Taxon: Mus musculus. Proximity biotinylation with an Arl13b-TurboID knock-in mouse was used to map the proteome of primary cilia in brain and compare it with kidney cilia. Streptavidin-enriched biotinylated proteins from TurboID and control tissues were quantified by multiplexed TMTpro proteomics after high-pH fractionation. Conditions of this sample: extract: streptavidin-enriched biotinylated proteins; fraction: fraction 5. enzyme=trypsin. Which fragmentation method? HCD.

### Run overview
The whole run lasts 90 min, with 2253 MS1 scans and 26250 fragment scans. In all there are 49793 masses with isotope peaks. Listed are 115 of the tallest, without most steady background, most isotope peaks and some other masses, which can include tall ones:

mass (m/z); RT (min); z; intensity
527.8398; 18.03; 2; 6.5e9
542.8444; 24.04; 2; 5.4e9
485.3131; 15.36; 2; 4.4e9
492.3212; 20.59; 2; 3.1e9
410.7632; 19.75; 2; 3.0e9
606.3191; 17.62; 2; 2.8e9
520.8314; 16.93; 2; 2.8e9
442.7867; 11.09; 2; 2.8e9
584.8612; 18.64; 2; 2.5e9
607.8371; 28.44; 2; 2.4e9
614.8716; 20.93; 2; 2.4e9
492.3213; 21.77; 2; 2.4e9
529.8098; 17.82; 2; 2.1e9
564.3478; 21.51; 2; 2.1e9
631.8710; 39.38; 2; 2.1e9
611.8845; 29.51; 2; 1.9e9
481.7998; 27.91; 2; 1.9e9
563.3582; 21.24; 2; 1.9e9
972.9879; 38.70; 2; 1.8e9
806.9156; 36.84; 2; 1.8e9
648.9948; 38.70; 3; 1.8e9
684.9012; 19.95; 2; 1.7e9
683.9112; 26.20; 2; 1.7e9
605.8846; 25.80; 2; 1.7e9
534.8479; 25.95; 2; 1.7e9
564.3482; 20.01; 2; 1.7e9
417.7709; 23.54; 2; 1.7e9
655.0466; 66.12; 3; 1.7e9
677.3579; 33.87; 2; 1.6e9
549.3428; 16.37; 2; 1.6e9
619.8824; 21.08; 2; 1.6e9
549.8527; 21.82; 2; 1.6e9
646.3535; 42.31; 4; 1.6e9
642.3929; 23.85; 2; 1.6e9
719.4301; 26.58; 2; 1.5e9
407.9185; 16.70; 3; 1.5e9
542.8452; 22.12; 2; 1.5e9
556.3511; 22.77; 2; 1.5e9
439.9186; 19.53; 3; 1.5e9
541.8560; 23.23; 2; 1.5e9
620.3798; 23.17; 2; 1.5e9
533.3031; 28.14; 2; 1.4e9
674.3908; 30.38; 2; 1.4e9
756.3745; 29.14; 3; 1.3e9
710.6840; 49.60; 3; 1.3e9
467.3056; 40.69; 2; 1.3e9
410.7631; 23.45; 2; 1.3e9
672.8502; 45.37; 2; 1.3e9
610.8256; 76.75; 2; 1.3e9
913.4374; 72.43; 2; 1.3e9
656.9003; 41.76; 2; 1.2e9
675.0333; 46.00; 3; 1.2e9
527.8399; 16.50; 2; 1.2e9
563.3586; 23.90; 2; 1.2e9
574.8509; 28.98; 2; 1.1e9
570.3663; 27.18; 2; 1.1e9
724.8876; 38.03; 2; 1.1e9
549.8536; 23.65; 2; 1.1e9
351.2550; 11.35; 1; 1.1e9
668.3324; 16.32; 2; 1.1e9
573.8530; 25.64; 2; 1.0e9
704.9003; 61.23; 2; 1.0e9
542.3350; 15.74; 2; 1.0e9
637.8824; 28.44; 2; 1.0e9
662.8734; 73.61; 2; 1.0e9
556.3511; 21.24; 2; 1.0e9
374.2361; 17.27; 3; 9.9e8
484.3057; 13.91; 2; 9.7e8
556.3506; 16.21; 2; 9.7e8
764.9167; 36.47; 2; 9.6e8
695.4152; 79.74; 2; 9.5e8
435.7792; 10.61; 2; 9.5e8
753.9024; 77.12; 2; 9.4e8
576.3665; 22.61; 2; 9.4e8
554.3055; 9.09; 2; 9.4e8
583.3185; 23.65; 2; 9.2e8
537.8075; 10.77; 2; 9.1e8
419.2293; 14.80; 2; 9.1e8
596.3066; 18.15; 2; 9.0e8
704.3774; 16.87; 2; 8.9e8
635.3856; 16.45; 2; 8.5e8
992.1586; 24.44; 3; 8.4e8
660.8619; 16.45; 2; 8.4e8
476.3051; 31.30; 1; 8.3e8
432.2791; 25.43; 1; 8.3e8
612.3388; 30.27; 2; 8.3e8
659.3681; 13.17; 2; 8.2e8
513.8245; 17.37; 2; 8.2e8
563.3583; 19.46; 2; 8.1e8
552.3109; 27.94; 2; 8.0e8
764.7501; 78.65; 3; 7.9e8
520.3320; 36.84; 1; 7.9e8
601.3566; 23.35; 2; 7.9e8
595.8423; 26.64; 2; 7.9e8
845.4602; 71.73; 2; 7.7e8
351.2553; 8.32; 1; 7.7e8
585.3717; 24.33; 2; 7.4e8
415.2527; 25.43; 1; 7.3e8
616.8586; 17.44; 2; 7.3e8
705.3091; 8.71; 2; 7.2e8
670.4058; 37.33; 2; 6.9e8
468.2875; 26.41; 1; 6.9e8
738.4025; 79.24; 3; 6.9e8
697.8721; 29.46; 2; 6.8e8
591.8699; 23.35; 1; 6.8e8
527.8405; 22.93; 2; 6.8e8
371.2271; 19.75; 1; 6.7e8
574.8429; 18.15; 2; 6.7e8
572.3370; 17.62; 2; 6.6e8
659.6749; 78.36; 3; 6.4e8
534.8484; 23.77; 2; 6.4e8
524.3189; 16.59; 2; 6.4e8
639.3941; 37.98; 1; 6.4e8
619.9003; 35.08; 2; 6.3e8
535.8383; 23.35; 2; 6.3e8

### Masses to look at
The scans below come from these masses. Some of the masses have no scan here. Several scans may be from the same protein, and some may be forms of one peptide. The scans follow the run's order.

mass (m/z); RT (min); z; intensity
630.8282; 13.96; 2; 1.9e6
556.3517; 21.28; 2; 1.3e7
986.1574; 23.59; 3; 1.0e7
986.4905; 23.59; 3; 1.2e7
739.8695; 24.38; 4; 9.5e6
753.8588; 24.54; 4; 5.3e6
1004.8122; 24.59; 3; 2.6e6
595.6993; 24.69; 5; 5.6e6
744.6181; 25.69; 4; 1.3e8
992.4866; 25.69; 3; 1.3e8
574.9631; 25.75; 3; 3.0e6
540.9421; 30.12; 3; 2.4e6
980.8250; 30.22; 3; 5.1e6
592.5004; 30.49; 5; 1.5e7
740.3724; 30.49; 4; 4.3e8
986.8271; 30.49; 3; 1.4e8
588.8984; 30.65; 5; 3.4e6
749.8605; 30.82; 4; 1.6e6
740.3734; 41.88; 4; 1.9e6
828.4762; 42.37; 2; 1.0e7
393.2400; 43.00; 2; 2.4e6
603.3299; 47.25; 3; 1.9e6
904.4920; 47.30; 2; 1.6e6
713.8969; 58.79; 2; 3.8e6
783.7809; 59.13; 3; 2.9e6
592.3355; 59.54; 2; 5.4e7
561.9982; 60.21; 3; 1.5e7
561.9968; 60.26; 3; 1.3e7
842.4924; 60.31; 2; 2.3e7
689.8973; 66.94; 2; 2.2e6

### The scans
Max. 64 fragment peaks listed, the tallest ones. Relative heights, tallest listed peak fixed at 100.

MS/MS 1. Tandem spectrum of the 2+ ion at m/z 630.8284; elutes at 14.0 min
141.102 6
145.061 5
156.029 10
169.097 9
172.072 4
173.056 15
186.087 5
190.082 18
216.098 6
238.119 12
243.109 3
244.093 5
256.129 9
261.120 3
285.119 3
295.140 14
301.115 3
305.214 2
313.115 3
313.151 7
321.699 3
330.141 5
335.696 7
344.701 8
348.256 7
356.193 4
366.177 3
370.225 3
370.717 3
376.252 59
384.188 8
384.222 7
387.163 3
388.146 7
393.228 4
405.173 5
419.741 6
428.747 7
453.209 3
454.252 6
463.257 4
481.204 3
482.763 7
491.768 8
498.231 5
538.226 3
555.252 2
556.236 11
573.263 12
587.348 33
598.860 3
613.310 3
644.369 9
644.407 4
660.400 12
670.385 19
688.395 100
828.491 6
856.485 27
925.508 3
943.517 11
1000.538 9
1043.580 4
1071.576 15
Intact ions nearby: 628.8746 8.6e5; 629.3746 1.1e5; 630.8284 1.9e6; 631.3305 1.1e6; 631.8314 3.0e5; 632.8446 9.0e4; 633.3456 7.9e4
Fragment assignments:
| m/z | ion |
|---|---|
| 688.395 | b4 |
| 376.252 | b1 |
| 587.348 | b3 |
| 856.485 | b6 |
| 670.385 | b4-H2O |
| 190.082 | y2 |
| 1071.576 | b9 |
| 173.056 | y2-NH3 |
| 295.140 | PNT-H2O internal |
| 573.263 | y7 |
| 238.119 | PAS-H2O internal |
| 660.400 | a4 |
| 943.517 | b7 |
| 556.236 | y7-NH3 |
| 1000.538 | b8 |
| 169.097 | PA internal |
| 256.129 | PAS internal |
| 384.188 | NTPA internal |
| 388.146 | y5-NH3 |
| 313.151 | PNT internal |
| 348.256 | a1 |
| 828.491 | a6 |
| 216.098 | NT internal |
| 141.102 | PA-CO internal |
| 244.093 | y3-NH3 |
| 405.173 | y5 |
| 186.087 | AN internal |
| 498.231 | PASGAN internal |
| 330.141 | SGAN internal |
| 145.061 | SG internal |
| 172.072 | y2-H2O |
| 1043.580 | a9 |
| 243.109 | y3-H2O |
| 301.115 | y4-NH3 |
| 925.508 | b7-H2O |
| 261.120 | y3 |
| 387.163 | y5-H2O |
| 555.252 | y7-H2O |
| 305.214 | tag ion |
Likeliest peptide: (+304.21)-APNTPASGANG
Posterior probability: 0.99
From: Protease 1 (P15636, Achromobacter lyticus), a common contaminant

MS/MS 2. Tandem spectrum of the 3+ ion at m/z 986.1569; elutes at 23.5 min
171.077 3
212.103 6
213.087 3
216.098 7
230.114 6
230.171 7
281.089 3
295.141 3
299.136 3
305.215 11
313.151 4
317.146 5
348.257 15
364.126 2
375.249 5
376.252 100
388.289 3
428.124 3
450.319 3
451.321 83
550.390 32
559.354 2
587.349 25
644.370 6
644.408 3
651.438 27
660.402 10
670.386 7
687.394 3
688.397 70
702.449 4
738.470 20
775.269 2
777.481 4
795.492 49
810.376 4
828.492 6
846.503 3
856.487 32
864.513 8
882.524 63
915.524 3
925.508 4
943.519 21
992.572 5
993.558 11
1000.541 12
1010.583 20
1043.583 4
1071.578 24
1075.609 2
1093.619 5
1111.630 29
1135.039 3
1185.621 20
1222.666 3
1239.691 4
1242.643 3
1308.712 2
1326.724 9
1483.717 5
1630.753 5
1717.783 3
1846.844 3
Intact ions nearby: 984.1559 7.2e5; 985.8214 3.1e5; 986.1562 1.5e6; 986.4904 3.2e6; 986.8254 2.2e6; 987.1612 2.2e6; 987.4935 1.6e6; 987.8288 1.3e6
Fragment assignments:
| m/z | ion |
|---|---|
| 376.252 | b1 |
| 451.321 | y1 |
| 688.397 | b4 |
| 882.524 | y6 |
| 795.492 | y5 |
| 856.487 | b6 |
| 550.390 | y2 |
| 1111.630 | y8 |
| 651.438 | y3 |
| 587.349 | b3 |
| 1071.578 | b9 |
| 943.519 | b7 |
| 1185.621 | b10 |
| 738.470 | y4 |
| 1010.583 | y7 |
| 348.257 | a1 |
| 1000.541 | b8 |
| 305.215 | tag ion |
| 993.558 | y7-NH3 |
| 660.402 | a4 |
| 1326.724 | y10 |
| 864.513 | y6-H2O |
| 670.386 | b4-H2O |
| 216.098 | NT internal |
| 212.103 | PN internal |
| 828.492 | a6 |
| 230.114 | QT internal |
| 1630.753 | b15 |
| 1483.717 | b14 |
| 992.572 | y7-H2O |
| 1093.619 | y8-H2O |
| 317.146 | SQT internal |
| 313.151 | PNT internal |
| 1239.691 | y9 |
| 777.481 | y5-H2O |
| 1043.583 | a9 |
| 925.508 | b7-H2O |
| 299.136 | SQT-H2O internal |
| 1242.643 | b11 |
| 915.524 | a7 |
| 295.141 | PNT-H2O internal |
| 1222.666 | y9-NH3 |
| 1717.783 | b16 |
| 1135.039 | y21++ |
| 1308.712 | y10-H2O |
| 559.354 | a3 |
Likeliest peptide: (+304.21)-APNTPASGANGDGS(-18.01)M(+15.99)SQTQSGSTVK(+304.21)
Posterior probability: 0.50
Close rivals: (+304.21)-APNTPASGANGD(-18.01)GSM(+15.99)SQTQSGSTVK(+304.21) (prob. 0.35)
The site of the modification is ambiguous.
From: Protease 1 (P15636, Achromobacter lyticus), a common contaminant

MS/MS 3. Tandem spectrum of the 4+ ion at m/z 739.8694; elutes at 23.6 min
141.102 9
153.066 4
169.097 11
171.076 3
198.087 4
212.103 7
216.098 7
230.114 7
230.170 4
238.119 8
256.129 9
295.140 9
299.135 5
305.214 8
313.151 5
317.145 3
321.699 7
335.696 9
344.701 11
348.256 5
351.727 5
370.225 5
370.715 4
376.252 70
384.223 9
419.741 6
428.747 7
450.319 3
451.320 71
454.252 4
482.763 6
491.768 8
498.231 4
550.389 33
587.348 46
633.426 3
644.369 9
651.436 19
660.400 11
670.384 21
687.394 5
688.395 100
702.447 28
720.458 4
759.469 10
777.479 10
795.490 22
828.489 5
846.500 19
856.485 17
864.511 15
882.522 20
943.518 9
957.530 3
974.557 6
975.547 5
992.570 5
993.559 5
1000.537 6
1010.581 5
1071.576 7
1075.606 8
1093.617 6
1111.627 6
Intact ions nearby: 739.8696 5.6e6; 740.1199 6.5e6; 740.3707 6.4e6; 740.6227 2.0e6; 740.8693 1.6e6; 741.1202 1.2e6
Fragment assignments: -
Likeliest peptide: no peptide assigned

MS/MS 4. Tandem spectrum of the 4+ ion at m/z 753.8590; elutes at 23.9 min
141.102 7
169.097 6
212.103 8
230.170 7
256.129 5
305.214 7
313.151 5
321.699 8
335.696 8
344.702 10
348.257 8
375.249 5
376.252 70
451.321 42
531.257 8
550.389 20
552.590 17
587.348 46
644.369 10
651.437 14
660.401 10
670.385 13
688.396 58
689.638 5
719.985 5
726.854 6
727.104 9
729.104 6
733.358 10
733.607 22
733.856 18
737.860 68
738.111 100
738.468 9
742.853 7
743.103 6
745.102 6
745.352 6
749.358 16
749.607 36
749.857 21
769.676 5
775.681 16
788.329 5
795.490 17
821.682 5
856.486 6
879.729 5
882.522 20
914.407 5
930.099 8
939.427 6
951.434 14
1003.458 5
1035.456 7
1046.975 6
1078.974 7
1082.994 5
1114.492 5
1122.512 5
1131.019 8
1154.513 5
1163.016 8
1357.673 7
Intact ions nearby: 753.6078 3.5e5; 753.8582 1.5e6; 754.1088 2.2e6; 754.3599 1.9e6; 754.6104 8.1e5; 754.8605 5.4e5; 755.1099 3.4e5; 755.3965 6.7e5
Against scan 1, the neutral mass is about 1751.76 Da heavier. Recurring here: that scan's b1, b3, b4 and b6.
Fragment assignments:
| m/z | ion |
|---|---|
| 738.111 | p-CH4SO++++ isotope |
| 376.252 | b1 |
| 737.860 | p-CH4SO++++ |
| 688.396 | b4 |
| 587.348 | b3 |
| 451.321 | y1 |
| 749.607 | p-NH3++++ |
| 749.857 | p-NH3++++ isotope |
| 550.389 | y2 |
| 882.522 | y6 |
| 795.490 | y5 |
| 749.358 | p-H2O++++ |
| 651.437 | y3 |
| 670.385 | b4-H2O |
| 660.401 | a4 |
| 738.468 | y4 |
| 348.257 | a1 |
| 1131.019 | y21-CH4SO++ |
| 212.103 | PN internal |
| 1163.016 | y21++ |
| 141.102 | PA-CO internal |
| 305.214 | tag ion |
| 1078.974 | y19++ |
| 1035.456 | y18++ |
| 169.097 | PA internal |
| 1046.975 | y19-CH4SO++ |
| 856.486 | b6 |
| 1114.492 | y20++ |
| 256.129 | PAS internal |
| 313.151 | PNT internal |
| 1003.458 | y18-CH4SO++ |
| 914.407 | y15++ |
| 1154.513 | y21-NH3++ |
Likeliest peptide: (+304.21)-APNTPASGANGDGSM(+15.99)SQTQSGSTVK(+304.21) with a calcium ion in place of two protons (+37.947 Da); the site is not settled
Posterior probability: 0.90
From: Protease 1 (P15636, Achromobacter lyticus), a common contaminant

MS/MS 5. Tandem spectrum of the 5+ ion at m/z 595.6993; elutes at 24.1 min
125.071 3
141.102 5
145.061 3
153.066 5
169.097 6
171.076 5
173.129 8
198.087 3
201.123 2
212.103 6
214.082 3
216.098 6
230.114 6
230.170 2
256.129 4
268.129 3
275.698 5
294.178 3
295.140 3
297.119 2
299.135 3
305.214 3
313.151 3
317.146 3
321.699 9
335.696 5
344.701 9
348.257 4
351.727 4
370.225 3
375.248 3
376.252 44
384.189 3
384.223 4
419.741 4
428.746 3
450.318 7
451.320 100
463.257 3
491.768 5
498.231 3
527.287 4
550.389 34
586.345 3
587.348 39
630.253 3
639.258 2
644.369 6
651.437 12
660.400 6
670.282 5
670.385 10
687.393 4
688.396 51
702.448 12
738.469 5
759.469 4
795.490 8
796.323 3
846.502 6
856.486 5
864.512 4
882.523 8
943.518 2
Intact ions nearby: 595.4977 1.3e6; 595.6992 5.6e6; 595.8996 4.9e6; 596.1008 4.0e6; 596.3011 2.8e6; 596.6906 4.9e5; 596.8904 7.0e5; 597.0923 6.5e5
Relative to scan 4, this peptide measures about 37.95 Da lighter. Shared peaks include scan 4's b4, b6, y1, y2, y3, y4, y5 and y6.
Fragment assignments:
| m/z | ion |
|---|---|
| 451.320 | y1 |
| 688.396 | b4 |
| 376.252 | b1 |
| 587.348 | b3 |
| 550.389 | y2 |
| 651.437 | y3 |
| 670.385 | b4-H2O |
| 882.523 | y6 |
| 173.129 | TV-CO internal |
| 795.490 | y5 |
| 212.103 | PN internal |
| 216.098 | NT internal |
| 230.114 | QT internal |
| 660.400 | a4 |
| 169.097 | PA internal |
| 738.469 | y4 |
| 275.698 | y2++ |
| 856.486 | b6 |
| 141.102 | PA-CO internal |
| 256.129 | PAS internal |
| 864.512 | y6-H2O |
| 348.257 | a1 |
| 295.140 | PNT-H2O internal |
| 384.189 | NTPA internal |
| 145.061 | SG internal |
| 305.214 | tag ion |
| 317.146 | SQT internal |
| 313.151 | PNT internal |
| 498.231 | PASGAN internal |
| 299.135 | SQT-H2O internal |
| 198.087 | NT-H2O internal |
| 201.123 | TV internal |
| 943.518 | b7 |
Likeliest peptide: (+304.21)-APNTPASGANGDGSM(+15.99)SQTQSGSTVK(+304.21)
Posterior probability: 0.90
From: Protease 1 (P15636, Achromobacter lyticus), a common contaminant

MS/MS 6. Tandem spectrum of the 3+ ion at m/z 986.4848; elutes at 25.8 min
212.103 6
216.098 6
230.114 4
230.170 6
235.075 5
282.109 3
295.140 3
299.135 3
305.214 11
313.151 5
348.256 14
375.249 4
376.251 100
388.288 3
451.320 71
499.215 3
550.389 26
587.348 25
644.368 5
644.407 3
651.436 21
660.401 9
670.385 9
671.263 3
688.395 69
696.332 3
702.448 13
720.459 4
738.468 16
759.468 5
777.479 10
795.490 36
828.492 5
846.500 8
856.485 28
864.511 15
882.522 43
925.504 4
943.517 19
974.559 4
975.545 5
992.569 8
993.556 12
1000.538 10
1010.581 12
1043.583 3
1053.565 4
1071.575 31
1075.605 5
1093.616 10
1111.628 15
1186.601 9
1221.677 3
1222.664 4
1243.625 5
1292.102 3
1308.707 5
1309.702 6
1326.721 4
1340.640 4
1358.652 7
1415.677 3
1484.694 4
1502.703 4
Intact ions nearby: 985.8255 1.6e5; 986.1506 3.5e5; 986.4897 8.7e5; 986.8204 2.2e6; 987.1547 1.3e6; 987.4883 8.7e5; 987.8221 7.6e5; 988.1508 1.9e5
Against scan 5, the neutral mass is about 17.03 Da lighter. Shared peaks include that scan's b6, b7, y1, y2, y3, y4, y5 and y6.
Fragment assignments:
| m/z | ion |
|---|---|
| 376.251 | b1 |
| 451.320 | y1 |
| 688.395 | b4 |
| 882.522 | y6 |
| 795.490 | y5 |
| 1071.575 | b9 |
| 856.485 | b6 |
| 550.389 | y2 |
| 587.348 | b3 |
| 651.436 | y3 |
| 943.517 | b7 |
| 738.468 | y4 |
| 1111.628 | y8 |
| 864.511 | y6-H2O |
| 348.256 | a1 |
| 1010.581 | y7 |
| 993.556 | y7-NH3 |
| 305.214 | tag ion |
| 1000.538 | b8 |
| 777.479 | y5-H2O |
| 1093.616 | y8-H2O |
| 660.401 | a4 |
| 670.385 | b4-H2O |
| 992.569 | y7-H2O |
| 1309.702 | y10-NH3 |
| 216.098 | NT internal |
| 212.103 | PN internal |
| 313.151 | PNT internal |
| 828.492 | a6 |
| 1308.707 | y10-H2O |
| 235.075 | SM(+15.99) internal |
| 925.504 | b7-H2O |
| 1326.721 | y10 |
| 1053.565 | b9-H2O |
| 1222.664 | y9-NH3 |
| 230.114 | QT internal |
| 1340.640 | b12 |
| 720.459 | y4-H2O |
| 1484.694 | b14 |
| 1221.677 | y9-H2O |
| 1043.583 | a9 |
| 295.140 | PNT-H2O internal |
Likeliest peptide: (+304.21)-APNTPASGAN(-17.03)GDGSM(+15.99)SQTQSGSTVK(+304.21)
Posterior probability: 0.70
From: Protease 1 (P15636, Achromobacter lyticus), a common contaminant, if the peptide is right

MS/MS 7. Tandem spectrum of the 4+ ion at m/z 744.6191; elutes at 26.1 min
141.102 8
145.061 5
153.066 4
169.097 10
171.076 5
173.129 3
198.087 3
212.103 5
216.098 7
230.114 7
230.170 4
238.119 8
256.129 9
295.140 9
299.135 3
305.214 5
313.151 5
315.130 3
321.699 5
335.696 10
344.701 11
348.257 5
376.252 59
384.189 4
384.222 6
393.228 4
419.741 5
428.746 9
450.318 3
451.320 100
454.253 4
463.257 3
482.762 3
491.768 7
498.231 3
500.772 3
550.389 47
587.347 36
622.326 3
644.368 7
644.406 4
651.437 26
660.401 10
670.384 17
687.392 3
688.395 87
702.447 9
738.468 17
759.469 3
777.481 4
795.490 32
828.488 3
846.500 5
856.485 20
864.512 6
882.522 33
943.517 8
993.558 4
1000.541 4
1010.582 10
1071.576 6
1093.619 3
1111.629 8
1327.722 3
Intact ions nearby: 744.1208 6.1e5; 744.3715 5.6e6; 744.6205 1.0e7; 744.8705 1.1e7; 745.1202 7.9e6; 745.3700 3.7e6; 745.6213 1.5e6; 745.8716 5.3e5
Compared with scan 5, the neutral mass is about 0.99 Da heavier. The peaks in common include that scan's b6, b7, y1, y2, y3, y4, y5 and y6.
Fragment assignments:
| m/z | ion |
|---|---|
| 451.320 | y1 |
| 688.395 | b4 |
| 376.252 | b1 |
| 550.389 | y2 |
| 587.347 | b3 |
| 882.522 | y6 |
| 795.490 | y5 |
| 651.437 | y3 |
| 856.485 | b6 |
| 670.384 | b4-H2O |
| 738.468 | y4 |
| 169.097 | PA internal |
| 1010.582 | y7 |
| 660.401 | a4 |
| 295.140 | PNT-H2O internal |
| 256.129 | PAS internal |
| 1111.629 | y8 |
| 141.102 | PA-CO internal |
| 943.517 | b7 |
| 238.119 | PAS-H2O internal |
| 216.098 | NT internal |
| 230.114 | QT internal |
| 1071.576 | b9 |
| 864.512 | y6-H2O |
| 212.103 | PN internal |
| 145.061 | SG internal |
| 305.214 | tag ion |
| 348.257 | a1 |
| 313.151 | PNT internal |
| 1000.541 | b8 |
| 993.558 | y7-NH3 |
| 384.189 | NTPA internal |
| 777.481 | y5-H2O |
| 198.087 | NT-H2O internal |
| 828.488 | a6 |
| 1093.619 | y8-H2O |
Likeliest peptide: (+304.21)-APNTPASGAN(+0.98)GDGSM(+15.99)SQTQSGSTVK(+304.21)
Posterior probability: 0.95
From: Protease 1 (P15636, Achromobacter lyticus), a common contaminant

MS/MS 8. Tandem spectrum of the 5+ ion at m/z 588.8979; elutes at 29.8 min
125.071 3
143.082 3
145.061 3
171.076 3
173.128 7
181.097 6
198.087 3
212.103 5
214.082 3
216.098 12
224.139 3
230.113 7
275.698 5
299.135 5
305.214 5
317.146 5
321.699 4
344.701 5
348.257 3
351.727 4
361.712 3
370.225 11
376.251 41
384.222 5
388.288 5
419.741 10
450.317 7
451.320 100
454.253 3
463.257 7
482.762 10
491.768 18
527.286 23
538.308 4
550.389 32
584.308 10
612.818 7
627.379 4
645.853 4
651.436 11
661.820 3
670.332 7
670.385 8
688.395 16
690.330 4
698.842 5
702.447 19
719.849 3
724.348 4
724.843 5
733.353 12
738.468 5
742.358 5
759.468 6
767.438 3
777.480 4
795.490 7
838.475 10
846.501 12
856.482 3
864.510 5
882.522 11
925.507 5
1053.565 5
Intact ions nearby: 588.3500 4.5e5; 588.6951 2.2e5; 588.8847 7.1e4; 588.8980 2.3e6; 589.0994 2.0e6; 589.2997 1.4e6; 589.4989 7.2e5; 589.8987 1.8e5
Fragment assignments: -
Likeliest peptide: no confident match

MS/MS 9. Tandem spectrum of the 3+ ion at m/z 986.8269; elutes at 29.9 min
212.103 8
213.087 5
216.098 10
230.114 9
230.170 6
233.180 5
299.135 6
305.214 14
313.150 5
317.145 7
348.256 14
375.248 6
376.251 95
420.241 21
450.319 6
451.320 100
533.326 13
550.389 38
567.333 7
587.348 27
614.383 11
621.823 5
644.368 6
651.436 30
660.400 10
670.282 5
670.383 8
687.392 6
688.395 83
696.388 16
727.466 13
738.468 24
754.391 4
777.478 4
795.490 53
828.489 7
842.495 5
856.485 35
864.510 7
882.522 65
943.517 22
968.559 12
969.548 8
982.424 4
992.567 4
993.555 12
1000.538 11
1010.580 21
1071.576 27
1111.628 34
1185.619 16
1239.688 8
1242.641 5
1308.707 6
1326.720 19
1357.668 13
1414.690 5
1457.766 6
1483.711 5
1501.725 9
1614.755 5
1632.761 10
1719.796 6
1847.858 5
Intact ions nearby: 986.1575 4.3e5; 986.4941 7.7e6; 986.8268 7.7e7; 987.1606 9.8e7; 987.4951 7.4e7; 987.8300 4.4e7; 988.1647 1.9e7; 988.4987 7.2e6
Relative to scan 5, this peptide measures about 16.00 Da lighter. Recurring here: that scan's b6, b7, y1, y2, y3, y4, y5 and y6.
Fragment assignments:
| m/z | ion |
|---|---|
| 451.320 | y1 |
| 376.251 | b1 |
| 688.395 | b4 |
| 882.522 | y6 |
| 795.490 | y5 |
| 550.389 | y2 |
| 856.485 | b6 |
| 1111.628 | y8 |
| 651.436 | y3 |
| 1071.576 | b9 |
| 587.348 | b3 |
| 738.468 | y4 |
| 943.517 | b7 |
| 1010.580 | y7 |
| 1326.720 | y10 |
| 1185.619 | b10 |
| 348.256 | a1 |
| 305.214 | tag ion |
| 1357.668 | b12 |
| 993.555 | y7-NH3 |
| 1000.538 | b8 |
| 660.400 | a4 |
| 216.098 | NT internal |
| 1632.761 | b15 |
| 1501.725 | b14 |
| 230.114 | QT internal |
| 670.383 | b4-H2O |
| 1239.688 | y9 |
| 212.103 | PN internal |
| 828.489 | a6 |
| 317.145 | SQT internal |
| 864.510 | y6-H2O |
| 1457.766 | y11 |
| 1308.707 | y10-H2O |
| 299.135 | SQT-H2O internal |
| 1719.796 | b16 |
| 1483.711 | b14-H2O |
| 1242.641 | b11 |
| 1614.755 | b15-H2O |
| 1414.690 | b13 |
| 1847.858 | b17 |
| 313.150 | PNT internal |
| 992.567 | y7-H2O |
| 777.478 | y5-H2O |
Likeliest peptide: (+304.21)-APNTPASGANGDGSMSQTQSGSTVK(+304.21)
Posterior probability: 0.99
From: Protease 1 (P15636, Achromobacter lyticus), a common contaminant

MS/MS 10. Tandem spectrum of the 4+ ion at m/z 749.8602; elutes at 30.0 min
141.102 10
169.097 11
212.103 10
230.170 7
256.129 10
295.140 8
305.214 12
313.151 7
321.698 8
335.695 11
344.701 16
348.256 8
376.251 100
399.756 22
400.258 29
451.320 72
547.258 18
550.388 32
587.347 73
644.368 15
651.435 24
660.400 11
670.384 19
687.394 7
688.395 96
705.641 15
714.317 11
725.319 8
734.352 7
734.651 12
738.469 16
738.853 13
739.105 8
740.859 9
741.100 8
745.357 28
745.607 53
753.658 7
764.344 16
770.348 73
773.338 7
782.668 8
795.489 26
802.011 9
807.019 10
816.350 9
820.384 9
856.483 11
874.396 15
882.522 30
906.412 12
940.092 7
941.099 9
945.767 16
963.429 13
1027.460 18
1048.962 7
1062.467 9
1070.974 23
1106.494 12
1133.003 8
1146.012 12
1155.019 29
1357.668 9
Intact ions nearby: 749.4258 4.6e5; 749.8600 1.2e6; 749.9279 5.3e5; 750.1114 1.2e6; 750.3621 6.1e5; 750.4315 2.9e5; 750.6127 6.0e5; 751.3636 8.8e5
Fragment assignments: -
Likeliest peptide: unidentified

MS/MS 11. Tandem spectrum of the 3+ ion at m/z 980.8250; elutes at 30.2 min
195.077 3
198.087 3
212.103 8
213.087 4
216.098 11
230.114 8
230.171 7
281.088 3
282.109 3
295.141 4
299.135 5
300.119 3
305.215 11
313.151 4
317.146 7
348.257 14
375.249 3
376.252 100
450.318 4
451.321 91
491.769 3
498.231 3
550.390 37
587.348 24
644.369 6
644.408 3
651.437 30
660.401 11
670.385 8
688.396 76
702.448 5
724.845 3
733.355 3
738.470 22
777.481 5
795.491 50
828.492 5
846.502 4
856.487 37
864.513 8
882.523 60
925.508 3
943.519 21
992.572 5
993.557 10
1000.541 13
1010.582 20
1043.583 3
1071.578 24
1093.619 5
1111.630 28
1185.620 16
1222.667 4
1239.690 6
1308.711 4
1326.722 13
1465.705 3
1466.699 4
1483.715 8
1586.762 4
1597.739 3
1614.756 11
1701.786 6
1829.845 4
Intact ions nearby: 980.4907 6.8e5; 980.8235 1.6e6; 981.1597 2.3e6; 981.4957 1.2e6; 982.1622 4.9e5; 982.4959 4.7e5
Compared with scan 9, this peptide measures about 18.01 Da lighter. Recurring here: scan 9's y3, y4, y5, y6, y7, y8, y9 and y10. Moved by the same mass: that scan's b14 to 1483.715, b15 to 1614.756, b16 to 1701.786, b17 to 1829.845.
Fragment assignments:
| m/z | ion |
|---|---|
| 376.252 | b1 |
| 451.321 | y1 |
| 688.396 | b4 |
| 882.523 | y6 |
| 795.491 | y5 |
| 856.487 | b6 |
| 550.390 | y2 |
| 651.437 | y3 |
| 1111.630 | y8 |
| 1071.578 | b9 |
| 587.348 | b3 |
| 738.470 | y4 |
| 943.519 | b7 |
| 1010.582 | y7 |
| 1185.620 | b10 |
| 348.257 | a1 |
| 1326.722 | y10 |
| 1000.541 | b8 |
| 1614.756 | b15 |
| 216.098 | NT internal |
| 305.215 | tag ion |
| 660.401 | a4 |
| 993.557 | y7-NH3 |
| 230.114 | QT internal |
| 864.513 | y6-H2O |
| 670.385 | b4-H2O |
| 1483.715 | b14 |
| 212.103 | PN internal |
| 317.146 | SQT internal |
| 1701.786 | b16 |
| 1239.690 | y9 |
| 828.492 | a6 |
| 992.572 | y7-H2O |
| 1093.619 | y8-H2O |
| 777.481 | y5-H2O |
| 299.135 | SQT-H2O internal |
| 1829.845 | b17 |
| 313.151 | PNT internal |
| 1466.699 | b14-NH3 |
| 1222.667 | y9-NH3 |
| 295.141 | PNT-H2O internal |
| 1308.711 | y10-H2O |
| 1586.762 | a15 |
| 1597.739 | b15-NH3 |
| 1043.583 | a9 |
| 925.508 | b7-H2O |
| 1465.705 | b14-H2O |
| 198.087 | NT-H2O internal |
| 498.231 | PASGAN internal |
Likeliest peptide: (+304.21)-APNTPASGANGDGS(-18.01)MSQTQSGSTVK(+304.21)
Posterior probability: 0.50
Close rivals: (+304.21)-APNTPASGANGD(-18.01)GSMSQTQSGSTVK(+304.21) (prob. 0.35)
The site of the modification is ambiguous.
From: Protease 1 (P15636, Achromobacter lyticus), a common contaminant

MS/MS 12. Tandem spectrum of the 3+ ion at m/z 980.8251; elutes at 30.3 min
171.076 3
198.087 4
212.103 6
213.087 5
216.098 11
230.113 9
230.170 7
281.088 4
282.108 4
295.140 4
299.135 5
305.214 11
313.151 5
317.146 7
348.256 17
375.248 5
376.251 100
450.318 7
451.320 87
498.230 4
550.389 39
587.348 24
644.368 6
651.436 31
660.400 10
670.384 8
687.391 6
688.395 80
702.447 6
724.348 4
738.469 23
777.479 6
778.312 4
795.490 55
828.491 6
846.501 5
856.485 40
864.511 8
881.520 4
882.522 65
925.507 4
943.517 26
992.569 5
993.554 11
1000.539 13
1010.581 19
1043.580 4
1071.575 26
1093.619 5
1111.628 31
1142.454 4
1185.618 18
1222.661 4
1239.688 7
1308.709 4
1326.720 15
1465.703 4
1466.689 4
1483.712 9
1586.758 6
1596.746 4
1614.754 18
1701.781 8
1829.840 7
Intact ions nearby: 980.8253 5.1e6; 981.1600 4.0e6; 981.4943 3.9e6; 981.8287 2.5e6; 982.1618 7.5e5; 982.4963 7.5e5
Against scan 9, this peptide measures about 18.01 Da lighter. Shared peaks include that scan's y3, y4, y5, y6, y7, y8, y9 and y10. Moved by the same mass: scan 9's b14 to 1483.712, b15 to 1614.754, b16 to 1701.781, b17 to 1829.840.
Fragment assignments:
| m/z | ion |
|---|---|
| 376.251 | b1 |
| 451.320 | y1 |
| 688.395 | b4 |
| 882.522 | y6 |
| 795.490 | y5 |
| 856.485 | b6 |
| 550.389 | y2 |
| 1111.628 | y8 |
| 651.436 | y3 |
| 1071.575 | b9 |
| 943.517 | b7 |
| 587.348 | b3 |
| 738.469 | y4 |
| 1010.581 | y7 |
| 1185.618 | b10 |
| 1614.754 | b15 |
| 348.256 | a1 |
| 1326.720 | y10 |
| 1000.539 | b8 |
| 305.214 | tag ion |
| 216.098 | NT internal |
| 993.554 | y7-NH3 |
| 660.400 | a4 |
| 1483.712 | b14 |
| 230.113 | QT internal |
| 864.511 | y6-H2O |
| 670.384 | b4-H2O |
| 1701.781 | b16 |
| 1239.688 | y9 |
| 1829.840 | b17 |
| 317.146 | SQT internal |
| 212.103 | PN internal |
| 828.491 | a6 |
| 1586.758 | a15 |
| 777.479 | y5-H2O |
| 313.151 | PNT internal |
| 992.569 | y7-H2O |
| 1093.619 | y8-H2O |
| 299.135 | SQT-H2O internal |
| 295.140 | PNT-H2O internal |
| 925.507 | b7-H2O |
| 1308.709 | y10-H2O |
| 1043.580 | a9 |
| 1596.746 | b15-H2O |
| 1466.689 | b14-NH3 |
| 1465.703 | b14-H2O |
| 1222.661 | y9-NH3 |
| 198.087 | NT-H2O internal |
| 498.230 | PASGAN internal |
Likeliest peptide: (+304.21)-APNTPASGANGDGS(-18.01)MSQTQSGSTVK(+304.21)
Posterior probability: 0.50
Close rivals: (+304.21)-APNTPASGANGD(-18.01)GSMSQTQSGSTVK(+304.21) (prob. 0.35)
The site of the modification is ambiguous.
From: Protease 1 (P15636, Achromobacter lyticus), a common contaminant

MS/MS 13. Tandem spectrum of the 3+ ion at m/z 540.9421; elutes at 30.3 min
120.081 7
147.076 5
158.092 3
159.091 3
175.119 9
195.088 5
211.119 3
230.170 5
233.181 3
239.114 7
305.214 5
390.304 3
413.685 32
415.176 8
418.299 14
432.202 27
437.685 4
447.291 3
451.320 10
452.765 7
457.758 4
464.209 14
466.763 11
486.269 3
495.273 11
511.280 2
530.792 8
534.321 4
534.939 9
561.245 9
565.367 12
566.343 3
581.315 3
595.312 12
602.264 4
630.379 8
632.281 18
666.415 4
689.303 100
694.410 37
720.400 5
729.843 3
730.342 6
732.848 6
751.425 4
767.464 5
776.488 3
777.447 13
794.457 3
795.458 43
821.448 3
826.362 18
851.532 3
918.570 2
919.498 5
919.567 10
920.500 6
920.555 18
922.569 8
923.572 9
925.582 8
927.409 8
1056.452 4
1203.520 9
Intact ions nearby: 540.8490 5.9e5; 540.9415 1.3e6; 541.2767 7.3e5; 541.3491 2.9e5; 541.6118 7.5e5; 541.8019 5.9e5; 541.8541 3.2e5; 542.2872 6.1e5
Fragment assignments:
| m/z | ion |
|---|---|
| 689.303 | y6 |
| 795.458 | b4 |
| 694.410 | b3 |
| 413.685 | y7++ |
| 432.202 | y3 |
| 826.362 | y7 |
| 632.281 | y5 |
| 418.299 | b1 |
| 464.209 | y8++ |
| 777.447 | b4-H2O |
| 565.367 | b2 |
| 595.312 | b8++ |
| 466.763 | b5++ |
| 495.273 | b6++ |
| 1203.520 | y10 |
| 175.119 | y1 |
| 561.245 | y4 |
| 534.939 | p-H2O+++ |
| 530.792 | b7++ |
| 927.409 | y8 |
| 415.176 | y3-NH3 |
| 120.081 | imm. F |
| 239.114 | TH internal |
| 195.088 | HG internal |
| 305.214 | tag ion |
| 767.464 | a4 |
| 666.415 | a3 |
| 602.264 | y10++ |
| 457.758 | b5-H2O++ |
| 1056.452 | y9 |
| 390.304 | a1 |
| 158.092 | y1-NH3 |
| 211.119 | TH-CO internal |
| 486.269 | b6-H2O++ |
Likeliest peptide: (+304.21)-IFETHGAEPC(+57.02)R
Posterior probability: 0.99
From: Erythrocyte membrane protein band 4.1 like 1 (Epb41l1, E9PV14)

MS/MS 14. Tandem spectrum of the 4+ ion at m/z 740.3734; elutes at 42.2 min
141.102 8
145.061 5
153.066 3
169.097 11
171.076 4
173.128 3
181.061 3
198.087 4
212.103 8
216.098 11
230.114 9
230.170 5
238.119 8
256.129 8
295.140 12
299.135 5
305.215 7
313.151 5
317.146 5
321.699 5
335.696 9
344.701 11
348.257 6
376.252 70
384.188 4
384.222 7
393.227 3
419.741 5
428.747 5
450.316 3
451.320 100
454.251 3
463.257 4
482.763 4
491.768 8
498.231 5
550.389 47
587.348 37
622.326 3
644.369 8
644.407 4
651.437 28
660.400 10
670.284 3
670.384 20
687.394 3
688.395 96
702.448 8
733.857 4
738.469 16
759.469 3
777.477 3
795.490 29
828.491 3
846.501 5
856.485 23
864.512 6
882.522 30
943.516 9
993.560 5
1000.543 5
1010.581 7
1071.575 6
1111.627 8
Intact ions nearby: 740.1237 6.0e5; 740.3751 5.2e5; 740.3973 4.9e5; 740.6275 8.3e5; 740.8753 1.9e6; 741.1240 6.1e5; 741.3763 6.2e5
Same neutral mass as scan 9, at another charge, but 12 min later. Shared peaks include that scan's y1, y2, y3, y4, y5, y6, y7 and y8.
Fragment assignments:
| m/z | ion |
|---|---|
| 451.320 | y1 |
| 688.395 | b4 |
| 376.252 | b1 |
| 550.389 | y2 |
| 587.348 | b3 |
| 882.522 | y6 |
| 795.490 | y5 |
| 651.437 | y3 |
| 856.485 | b6 |
| 670.384 | b4-H2O |
| 738.469 | y4 |
| 295.140 | PNT-H2O internal |
| 169.097 | PA internal |
| 216.098 | NT internal |
| 660.400 | a4 |
| 230.114 | QT internal |
| 943.516 | b7 |
| 212.103 | PN internal |
| 256.129 | PAS internal |
| 238.119 | PAS-H2O internal |
| 1111.627 | y8 |
| 141.102 | PA-CO internal |
| 1010.581 | y7 |
| 305.215 | tag ion |
| 1071.575 | b9 |
| 348.257 | a1 |
| 864.512 | y6-H2O |
| 317.146 | SQT internal |
| 1000.543 | b8 |
| 145.061 | SG internal |
| 498.231 | PASGAN internal |
| 299.135 | SQT-H2O internal |
| 313.151 | PNT internal |
| 993.560 | y7-NH3 |
| 198.087 | NT-H2O internal |
| 384.188 | NTPA internal |
| 828.491 | a6 |
| 777.477 | y5-H2O |
Likeliest peptide: (+304.21)-APNTPASGANGDGSMSQTQSGSTVK(+304.21)
Posterior probability: 0.99
From: Protease 1 (P15636, Achromobacter lyticus), a common contaminant

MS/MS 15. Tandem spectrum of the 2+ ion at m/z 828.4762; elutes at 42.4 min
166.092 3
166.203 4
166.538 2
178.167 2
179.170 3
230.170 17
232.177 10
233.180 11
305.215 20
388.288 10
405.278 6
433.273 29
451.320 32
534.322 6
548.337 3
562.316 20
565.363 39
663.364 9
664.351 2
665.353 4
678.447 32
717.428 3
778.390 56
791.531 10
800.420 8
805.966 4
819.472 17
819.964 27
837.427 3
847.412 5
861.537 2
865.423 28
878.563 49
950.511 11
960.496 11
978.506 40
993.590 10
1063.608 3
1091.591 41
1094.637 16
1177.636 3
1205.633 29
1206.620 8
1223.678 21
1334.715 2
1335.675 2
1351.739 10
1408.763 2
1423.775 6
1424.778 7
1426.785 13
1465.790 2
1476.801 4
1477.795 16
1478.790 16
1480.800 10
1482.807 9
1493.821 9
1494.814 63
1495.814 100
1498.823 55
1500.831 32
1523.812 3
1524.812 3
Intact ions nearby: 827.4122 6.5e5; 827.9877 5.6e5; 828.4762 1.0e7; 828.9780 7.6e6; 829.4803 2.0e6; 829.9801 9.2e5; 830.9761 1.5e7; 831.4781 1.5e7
Fragment assignments:
| m/z | ion |
|---|---|
| 778.390 | b4 |
| 878.563 | y5 |
| 1091.591 | b7 |
| 978.506 | b6 |
| 565.363 | y2 |
| 451.320 | y1 |
| 678.447 | y3 |
| 1205.633 | b8 |
| 433.273 | b1 |
| 865.423 | b5 |
| 819.964 | p-NH3++ |
| 1223.678 | y8 |
| 562.316 | b2 |
| 305.215 | tag ion |
| 819.472 | p-H2O++ |
| 1094.637 | y7 |
| 960.496 | b6-H2O |
| 950.511 | a6 |
| 993.590 | y6 |
| 791.531 | y4 |
| 663.364 | b3 |
| 534.322 | a2 |
| 405.278 | a1 |
| 847.412 | b5-H2O |
| 548.337 | y2-NH3 |
| 1177.636 | a8 |
| 837.427 | a5 |
| 861.537 | y5-NH3 |
Likeliest peptide: (+304.21)-QETDSLLNK(+304.21)
Posterior probability: 0.99
From: Spermine synthase (Sms, P97355)

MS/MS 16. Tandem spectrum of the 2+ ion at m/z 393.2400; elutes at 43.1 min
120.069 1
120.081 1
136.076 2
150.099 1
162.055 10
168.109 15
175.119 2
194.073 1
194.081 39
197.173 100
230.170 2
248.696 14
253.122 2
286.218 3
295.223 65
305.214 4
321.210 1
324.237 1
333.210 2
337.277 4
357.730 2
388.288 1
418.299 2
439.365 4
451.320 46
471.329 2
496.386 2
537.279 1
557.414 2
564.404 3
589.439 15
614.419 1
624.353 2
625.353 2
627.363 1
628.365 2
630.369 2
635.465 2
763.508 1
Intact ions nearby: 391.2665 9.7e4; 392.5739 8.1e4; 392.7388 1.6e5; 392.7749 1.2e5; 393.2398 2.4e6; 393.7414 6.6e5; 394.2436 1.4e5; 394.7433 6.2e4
Fragment assignments: -
Likeliest peptide: none found

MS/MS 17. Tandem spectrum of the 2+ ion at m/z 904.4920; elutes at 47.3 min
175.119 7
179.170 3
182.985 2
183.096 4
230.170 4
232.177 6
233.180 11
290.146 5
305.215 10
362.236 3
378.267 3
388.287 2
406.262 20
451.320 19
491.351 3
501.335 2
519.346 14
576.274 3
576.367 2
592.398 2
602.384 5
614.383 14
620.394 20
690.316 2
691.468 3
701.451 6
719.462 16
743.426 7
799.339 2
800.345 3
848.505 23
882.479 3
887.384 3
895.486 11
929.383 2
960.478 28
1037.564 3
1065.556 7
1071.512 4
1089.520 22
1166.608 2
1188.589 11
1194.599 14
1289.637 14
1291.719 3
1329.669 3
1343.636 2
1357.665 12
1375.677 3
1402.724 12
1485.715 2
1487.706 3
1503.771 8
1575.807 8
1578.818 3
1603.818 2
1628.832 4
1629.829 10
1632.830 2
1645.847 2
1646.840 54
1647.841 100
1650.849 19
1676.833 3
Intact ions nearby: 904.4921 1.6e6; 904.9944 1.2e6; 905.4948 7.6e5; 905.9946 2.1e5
Fragment assignments:
| m/z | ion |
|---|---|
| 960.478 | y5 |
| 848.505 | b5 |
| 1089.520 | y6 |
| 620.394 | b3 |
| 406.262 | b1 |
| 451.320 | y1 |
| 719.462 | b4 |
| 519.346 | b2 |
| 1194.599 | b8 |
| 1289.637 | y8 |
| 614.383 | y2 |
| 1402.724 | y9 |
| 1357.665 | b9 |
| 895.486 | p-H2O++ |
| 1188.589 | y7 |
| 305.215 | tag ion |
| 743.426 | y3 |
| 1065.556 | b7 |
| 701.451 | b4-H2O |
| 602.384 | b3-H2O |
| 1071.512 | y6-H2O |
| 1037.564 | a7 |
| 691.468 | a4 |
| 491.351 | a2 |
| 1329.669 | a9 |
| 378.267 | a1 |
| 1166.608 | a8 |
| 501.335 | b2-H2O |
| 592.398 | a3 |
Likeliest peptide: (+304.21)-TLTVEGC(+57.02)EYK(+304.21)
Posterior probability: 0.99
From: Proteasome activator complex subunit 4 (Psme4, Q5SSW2)

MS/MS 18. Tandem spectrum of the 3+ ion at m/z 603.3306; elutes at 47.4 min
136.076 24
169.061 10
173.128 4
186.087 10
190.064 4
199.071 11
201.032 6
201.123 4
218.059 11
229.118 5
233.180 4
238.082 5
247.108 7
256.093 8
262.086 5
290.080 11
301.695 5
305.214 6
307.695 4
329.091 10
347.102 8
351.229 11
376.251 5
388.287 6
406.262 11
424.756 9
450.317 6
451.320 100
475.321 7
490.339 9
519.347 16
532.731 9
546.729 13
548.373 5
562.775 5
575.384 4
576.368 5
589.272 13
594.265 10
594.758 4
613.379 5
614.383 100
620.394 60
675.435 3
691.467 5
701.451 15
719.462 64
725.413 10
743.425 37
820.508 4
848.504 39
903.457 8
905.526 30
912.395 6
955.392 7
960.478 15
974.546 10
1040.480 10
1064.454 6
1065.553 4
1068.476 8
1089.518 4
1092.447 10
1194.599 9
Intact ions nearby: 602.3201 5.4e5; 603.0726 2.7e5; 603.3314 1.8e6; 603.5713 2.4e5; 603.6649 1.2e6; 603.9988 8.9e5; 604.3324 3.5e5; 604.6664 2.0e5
Same neutral mass as scan 17, in a different charge state and at about the same time. Recurring here: that scan's b5, b7, b8, y1, y2, y3, y5 and y6.
Fragment assignments:
| m/z | ion |
|---|---|
| 451.320 | y1 |
| 614.383 | y2 |
| 719.462 | b4 |
| 620.394 | b3 |
| 848.504 | b5 |
| 743.425 | y3 |
| 905.526 | b6 |
| 136.076 | imm. Y |
| 519.347 | b2 |
| 701.451 | b4-H2O |
| 960.478 | y5 |
| 290.080 | C(+57.02)E internal |
| 218.059 | GC(+57.02) internal |
| 406.262 | b1 |
| 329.091 | EGC(+57.02)-H2O internal |
| 725.413 | y3-H2O |
| 1194.599 | b8 |
| 347.102 | EGC(+57.02) internal |
| 903.457 | y4 |
| 305.214 | tag ion |
| 691.467 | a4 |
| 229.118 | VE internal |
| 262.086 | C(+57.02)E-CO internal |
| 190.064 | GC(+57.02)-CO internal |
| 173.128 | TV-CO internal |
| 1065.553 | b7 |
| 201.123 | TV internal |
| 1089.518 | y6 |
| 307.695 | y2++ |
| 820.508 | a5 |
Likeliest peptide: (+304.21)-TLTVEGC(+57.02)EYK(+304.21)
Posterior probability: 0.99
From: Proteasome activator complex subunit 4 (Psme4, Q5SSW2)

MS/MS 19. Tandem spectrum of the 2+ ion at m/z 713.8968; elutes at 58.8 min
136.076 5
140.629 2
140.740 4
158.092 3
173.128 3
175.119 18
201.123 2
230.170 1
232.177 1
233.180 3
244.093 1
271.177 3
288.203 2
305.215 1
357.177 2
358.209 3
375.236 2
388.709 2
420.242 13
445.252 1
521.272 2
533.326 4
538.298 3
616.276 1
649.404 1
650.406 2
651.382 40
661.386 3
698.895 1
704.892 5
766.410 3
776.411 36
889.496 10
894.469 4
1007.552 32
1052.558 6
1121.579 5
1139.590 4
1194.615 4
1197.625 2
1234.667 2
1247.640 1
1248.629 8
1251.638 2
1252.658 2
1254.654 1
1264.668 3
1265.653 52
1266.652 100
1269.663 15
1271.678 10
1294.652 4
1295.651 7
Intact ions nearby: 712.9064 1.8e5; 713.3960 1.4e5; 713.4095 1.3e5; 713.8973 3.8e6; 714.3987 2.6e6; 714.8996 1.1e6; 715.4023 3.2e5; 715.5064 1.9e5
Fragment assignments:
| m/z | ion |
|---|---|
| 651.382 | y5 |
| 776.411 | b4 |
| 1007.552 | y8 |
| 175.119 | y1 |
| 420.242 | b1 |
| 889.496 | b5 |
| 1052.558 | b6 |
| 1121.579 | b7-H2O |
| 704.892 | p-H2O++ |
| 136.076 | imm. Y |
| 1139.590 | b7 |
| 533.326 | b2 |
| 894.469 | y7 |
| 538.298 | y4 |
| 661.386 | b3 |
| 358.209 | y3-NH3 |
| 766.410 | y6 |
| 173.128 | SI-CO internal |
| 271.177 | y2-NH3 |
| 158.092 | y1-NH3 |
| 1234.667 | b8-H2O |
| 201.123 | SI internal |
| 521.272 | y4-NH3 |
| 288.203 | y2 |
| 357.177 | IQD internal |
| 375.236 | y3 |
| 244.093 | QD internal |
| 305.215 | tag ion |
Likeliest peptide: (+304.21)-DIQDIYSIR
Posterior probability: 0.99
From: Focadhesin (Focad, A2AKG8)

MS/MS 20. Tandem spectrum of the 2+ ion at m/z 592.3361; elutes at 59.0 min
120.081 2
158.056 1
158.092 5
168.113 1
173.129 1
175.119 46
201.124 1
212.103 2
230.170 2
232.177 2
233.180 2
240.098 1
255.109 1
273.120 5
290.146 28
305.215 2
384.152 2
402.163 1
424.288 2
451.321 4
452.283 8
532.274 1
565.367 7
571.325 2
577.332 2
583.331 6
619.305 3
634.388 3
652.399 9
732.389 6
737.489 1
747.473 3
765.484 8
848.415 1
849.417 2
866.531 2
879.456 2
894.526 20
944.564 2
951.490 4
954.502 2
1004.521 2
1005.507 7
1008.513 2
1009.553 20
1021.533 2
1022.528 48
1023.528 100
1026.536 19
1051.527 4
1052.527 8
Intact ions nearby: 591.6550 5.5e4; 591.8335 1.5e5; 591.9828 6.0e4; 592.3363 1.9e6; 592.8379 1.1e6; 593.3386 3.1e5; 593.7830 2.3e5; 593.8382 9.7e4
Fragment assignments:
| m/z | ion |
|---|---|
| 175.119 | y1 |
| 290.146 | y2 |
| 894.526 | b5 |
| 1009.553 | b6 |
| 652.399 | b3 |
| 452.283 | b1 |
| 765.484 | b4 |
| 565.367 | b2 |
| 583.331 | p-H2O++ |
| 732.389 | y6 |
| 158.092 | y1-NH3 |
| 273.120 | y2-NH3 |
| 634.388 | b3-H2O |
| 619.305 | y5 |
| 747.473 | b4-H2O |
| 305.215 | tag ion |
| 424.288 | a1 |
| 120.081 | imm. F |
| 866.531 | a5 |
| 173.129 | LS-CO internal |
| 737.489 | a4 |
| 532.274 | y4 |
| 201.124 | LS internal |
| 402.163 | y3-NH3 |
Likeliest peptide: (+304.21)-FLSLEDR
Posterior probability: 0.99
From: Proteasome activator complex subunit 4 (Psme4, Q5SSW2)

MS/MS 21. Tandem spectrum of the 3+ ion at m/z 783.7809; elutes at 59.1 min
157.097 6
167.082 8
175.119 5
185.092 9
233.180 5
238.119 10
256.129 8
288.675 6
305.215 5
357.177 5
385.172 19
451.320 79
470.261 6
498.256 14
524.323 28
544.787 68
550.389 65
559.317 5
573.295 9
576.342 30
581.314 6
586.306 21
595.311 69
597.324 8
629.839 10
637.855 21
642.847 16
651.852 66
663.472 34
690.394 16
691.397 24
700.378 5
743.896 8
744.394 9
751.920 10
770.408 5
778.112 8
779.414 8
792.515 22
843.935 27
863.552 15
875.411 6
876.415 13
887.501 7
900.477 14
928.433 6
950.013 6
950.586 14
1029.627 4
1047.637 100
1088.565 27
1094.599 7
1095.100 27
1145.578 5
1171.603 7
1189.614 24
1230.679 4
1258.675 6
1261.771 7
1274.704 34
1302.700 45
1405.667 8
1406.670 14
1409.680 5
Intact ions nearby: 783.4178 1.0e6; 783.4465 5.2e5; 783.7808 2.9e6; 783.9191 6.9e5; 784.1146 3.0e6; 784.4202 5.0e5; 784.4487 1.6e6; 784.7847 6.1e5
Fragment assignments:
| m/z | ion |
|---|---|
| 1047.637 | y7 |
| 451.320 | y1 |
| 595.311 | b9++ |
| 544.787 | b8++ |
| 651.852 | b10++ |
| 550.389 | y2 |
| 1302.700 | b10 |
| 663.472 | y3 |
| 1274.704 | a10 |
| 576.342 | b2 |
| 524.323 | y7++ |
| 1088.565 | b8 |
| 843.935 | b14++ |
| 1189.614 | b9 |
| 792.515 | y4 |
| 586.306 | b9-H2O++ |
| 385.172 | PSAE internal |
| 642.847 | b10-H2O++ |
| 863.552 | y5 |
| 900.477 | b15++ |
| 950.586 | y6 |
| 498.256 | PSAEL internal |
| 238.119 | PSA-H2O internal |
| 185.092 | PS internal |
| 744.394 | b12++ isotope |
| 778.112 | p-NH3+++ |
| 743.896 | b12++ |
| 597.324 | PSAELV internal |
| 167.082 | PS-H2O internal |
| 779.414 | b13++ |
| 256.129 | PSA internal |
| 1261.771 | y9 |
| 1171.603 | b9-H2O |
| 887.501 | y15++ |
| 157.097 | VG internal |
| 288.675 | b2++ |
| 950.013 | b16++ |
| 305.215 | tag ion |
| 770.408 | b13-H2O++ |
| 559.317 | b2-NH3 |
| 700.378 | b11++ |
| 1029.627 | y7-H2O |
Likeliest peptide: (+304.21)-RDPGSVGDTIPSAELVK(+304.21)
Posterior probability: 0.99
From: Proteasome activator complex subunit 4 (Psme4, Q5SSW2)

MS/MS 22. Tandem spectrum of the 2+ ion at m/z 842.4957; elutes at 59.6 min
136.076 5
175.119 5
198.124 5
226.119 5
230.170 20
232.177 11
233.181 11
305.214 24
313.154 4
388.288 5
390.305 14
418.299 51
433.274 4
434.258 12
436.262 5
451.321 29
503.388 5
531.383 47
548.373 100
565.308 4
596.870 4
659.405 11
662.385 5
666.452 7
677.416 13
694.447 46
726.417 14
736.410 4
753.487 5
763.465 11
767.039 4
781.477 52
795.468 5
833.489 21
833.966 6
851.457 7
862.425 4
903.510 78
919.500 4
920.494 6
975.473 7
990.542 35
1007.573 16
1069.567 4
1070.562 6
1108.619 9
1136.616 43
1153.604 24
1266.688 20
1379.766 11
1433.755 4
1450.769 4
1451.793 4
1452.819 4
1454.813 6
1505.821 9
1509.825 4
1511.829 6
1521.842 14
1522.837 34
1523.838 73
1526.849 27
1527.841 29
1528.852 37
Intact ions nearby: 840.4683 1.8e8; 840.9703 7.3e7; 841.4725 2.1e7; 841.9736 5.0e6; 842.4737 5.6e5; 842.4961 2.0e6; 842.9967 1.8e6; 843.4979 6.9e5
Fragment assignments:
| m/z | ion |
|---|---|
| 548.373 | y2 |
| 903.510 | y5 |
| 781.477 | b4 |
| 418.299 | b1 |
| 531.383 | b2 |
| 694.447 | b3 |
| 1136.616 | b7 |
| 990.542 | y6 |
| 451.321 | y1 |
| 1153.604 | y7 |
| 305.214 | tag ion |
| 833.489 | p-H2O++ |
| 1266.688 | y8 |
| 1007.573 | b6 |
| 390.305 | a1 |
| 677.416 | y3 |
| 659.405 | y3-H2O |
| 763.465 | b4-H2O |
| 1108.619 | a7 |
| 666.452 | a3 |
| 503.388 | a2 |
| 753.487 | a4 |
| 136.076 | imm. Y |
Likeliest peptide: (+304.21)-LLYSPEEPK(+304.21)
Posterior probability: 0.99
From: NAD kinase 2, mitochondrial (Nadk2, Q8C5H8)

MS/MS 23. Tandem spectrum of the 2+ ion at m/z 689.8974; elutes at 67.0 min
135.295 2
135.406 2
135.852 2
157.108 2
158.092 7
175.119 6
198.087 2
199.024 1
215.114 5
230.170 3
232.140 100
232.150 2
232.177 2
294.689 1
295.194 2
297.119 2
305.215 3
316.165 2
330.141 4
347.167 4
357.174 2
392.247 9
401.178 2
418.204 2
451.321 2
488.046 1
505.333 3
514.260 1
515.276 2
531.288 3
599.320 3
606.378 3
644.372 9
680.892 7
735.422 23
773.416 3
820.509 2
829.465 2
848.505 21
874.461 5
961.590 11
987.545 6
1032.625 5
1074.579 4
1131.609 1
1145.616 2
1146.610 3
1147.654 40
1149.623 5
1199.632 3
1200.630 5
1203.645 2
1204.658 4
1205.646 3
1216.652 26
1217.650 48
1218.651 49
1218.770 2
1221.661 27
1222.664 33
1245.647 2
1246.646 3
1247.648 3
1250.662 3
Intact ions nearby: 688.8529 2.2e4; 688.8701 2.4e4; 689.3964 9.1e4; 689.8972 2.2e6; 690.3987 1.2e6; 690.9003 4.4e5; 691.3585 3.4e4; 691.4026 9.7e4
Fragment assignments:
| m/z | ion |
|---|---|
| 232.140 | y2 |
| 1147.654 | b8 |
| 735.422 | b4 |
| 848.505 | b5 |
| 961.590 | b6 |
| 392.247 | b1 |
| 644.372 | y6 |
| 158.092 | y1-NH3 |
| 680.892 | p-H2O++ |
| 175.119 | y1 |
| 987.545 | y9 |
| 215.114 | y2-NH3 |
| 874.461 | y8 |
| 1032.625 | b7 |
| 330.141 | y3-NH3 |
| 347.167 | y3 |
| 531.288 | y5 |
| 773.416 | y7 |
| 305.215 | tag ion |
| 606.378 | b3 |
| 505.333 | b2 |
| 820.509 | a5 |
| 401.178 | y4-NH3 |
| 418.204 | y4 |
| 157.108 | y1-H2O |
| 357.174 | LADG internal |
| 514.260 | y5-NH3 |
Likeliest peptide: (+304.21)-SLTEILADGR
Posterior probability: 0.99
From: Erythrocyte membrane protein band 4.1 like 1 (Epb41l1, E9PV14)

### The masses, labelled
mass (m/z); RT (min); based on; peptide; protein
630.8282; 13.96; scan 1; (+304.21)-APNTPASGANG; Protease 1 (P15636) of Achromobacter lyticus, a contaminant
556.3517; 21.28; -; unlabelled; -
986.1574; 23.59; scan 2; (+304.21)-APNTPASGANGDGS(-18.01)M(+15.99)SQTQSGSTVK(+304.21) (site uncertain); Protease 1 (P15636) of Achromobacter lyticus, a contaminant
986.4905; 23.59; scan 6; (+304.21)-APNTPASGAN(-17.03)GDGSM(+15.99)SQTQSGSTVK(+304.21) (uncertain); Protease 1 (P15636) of Achromobacter lyticus, a contaminant, if the peptide is right
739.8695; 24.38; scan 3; unlabelled; -
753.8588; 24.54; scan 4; (+304.21)-APNTPASGANGDGSM(+15.99)SQTQSGSTVK(+304.21) plus a calcium ion in place of two protons (+37.947 Da), site not determined; Protease 1 (P15636) of Achromobacter lyticus, a contaminant
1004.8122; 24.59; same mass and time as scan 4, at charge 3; (+304.21)-APNTPASGANGDGSM(+15.99)SQTQSGSTVK(+304.21) with a calcium ion in place of two protons (+37.947 Da); the site is not settled; Protease 1 (P15636) of Achromobacter lyticus, a contaminant
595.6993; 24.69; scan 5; (+304.21)-APNTPASGANGDGSM(+15.99)SQTQSGSTVK(+304.21); Protease 1 (P15636) of Achromobacter lyticus, a contaminant
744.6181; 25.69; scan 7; (+304.21)-APNTPASGAN(+0.98)GDGSM(+15.99)SQTQSGSTVK(+304.21); Protease 1 (P15636) of Achromobacter lyticus, a contaminant
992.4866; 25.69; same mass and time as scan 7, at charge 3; (+304.21)-APNTPASGAN(+0.98)GDGSM(+15.99)SQTQSGSTVK(+304.21); Protease 1 (P15636) of Achromobacter lyticus, a contaminant
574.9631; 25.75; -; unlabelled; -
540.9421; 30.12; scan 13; (+304.21)-IFETHGAEPC(+57.02)R; Epb41l1
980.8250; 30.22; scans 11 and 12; (+304.21)-APNTPASGANGDGS(-18.01)MSQTQSGSTVK(+304.21) (site uncertain); Protease 1 (P15636) of Achromobacter lyticus, a contaminant
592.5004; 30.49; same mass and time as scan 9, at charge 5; (+304.21)-APNTPASGANGDGSMSQTQSGSTVK(+304.21); Protease 1 (P15636) of Achromobacter lyticus, a contaminant
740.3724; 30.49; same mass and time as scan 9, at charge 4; (+304.21)-APNTPASGANGDGSMSQTQSGSTVK(+304.21); Protease 1 (P15636) of Achromobacter lyticus, a contaminant
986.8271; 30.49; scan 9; (+304.21)-APNTPASGANGDGSMSQTQSGSTVK(+304.21); Protease 1 (P15636) of Achromobacter lyticus, a contaminant
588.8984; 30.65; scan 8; unlabelled; -
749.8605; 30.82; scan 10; unlabelled; -
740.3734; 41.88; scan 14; (+304.21)-APNTPASGANGDGSMSQTQSGSTVK(+304.21); Protease 1 (P15636) of Achromobacter lyticus, a contaminant
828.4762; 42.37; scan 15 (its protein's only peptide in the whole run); (+304.21)-QETDSLLNK(+304.21); Sms (rests on one peptide)
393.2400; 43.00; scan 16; unlabelled; -
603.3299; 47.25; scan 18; (+304.21)-TLTVEGC(+57.02)EYK(+304.21); Psme4
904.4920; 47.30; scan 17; (+304.21)-TLTVEGC(+57.02)EYK(+304.21); Psme4
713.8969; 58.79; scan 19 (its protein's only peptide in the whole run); (+304.21)-DIQDIYSIR; Focad (rests on one peptide)
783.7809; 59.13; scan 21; (+304.21)-RDPGSVGDTIPSAELVK(+304.21); Psme4
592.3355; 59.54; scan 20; (+304.21)-FLSLEDR; Psme4
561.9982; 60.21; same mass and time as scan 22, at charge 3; (+304.21)-LLYSPEEPK(+304.21); Nadk2
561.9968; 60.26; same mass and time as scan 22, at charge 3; (+304.21)-LLYSPEEPK(+304.21); Nadk2
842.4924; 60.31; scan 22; (+304.21)-LLYSPEEPK(+304.21); Nadk2
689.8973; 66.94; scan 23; (+304.21)-SLTEILADGR; Epb41l1

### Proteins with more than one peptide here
- Scans 1, 2, 4, 5, 7, 9, 11, 12 and 14: 2 peptides of Protease 1 (P15636, Achromobacter lyticus), a common contaminant. These scans cover residues 287-311 of its 653 residues. Scan 6 may belong here too.
- Scans 13 and 23: 2 peptides of Erythrocyte membrane protein band 4.1 like 1 (Epb41l1, E9PV14). These scans cover residues 589-598 and 1092-1102 of its 1556 residues.
- Scans 17, 18, 20 and 21: 3 peptides of Proteasome activator complex subunit 4 (Psme4, Q5SSW2). These scans cover residues 952-961, 1325-1331 and 1742-1758 of its 1843 residues.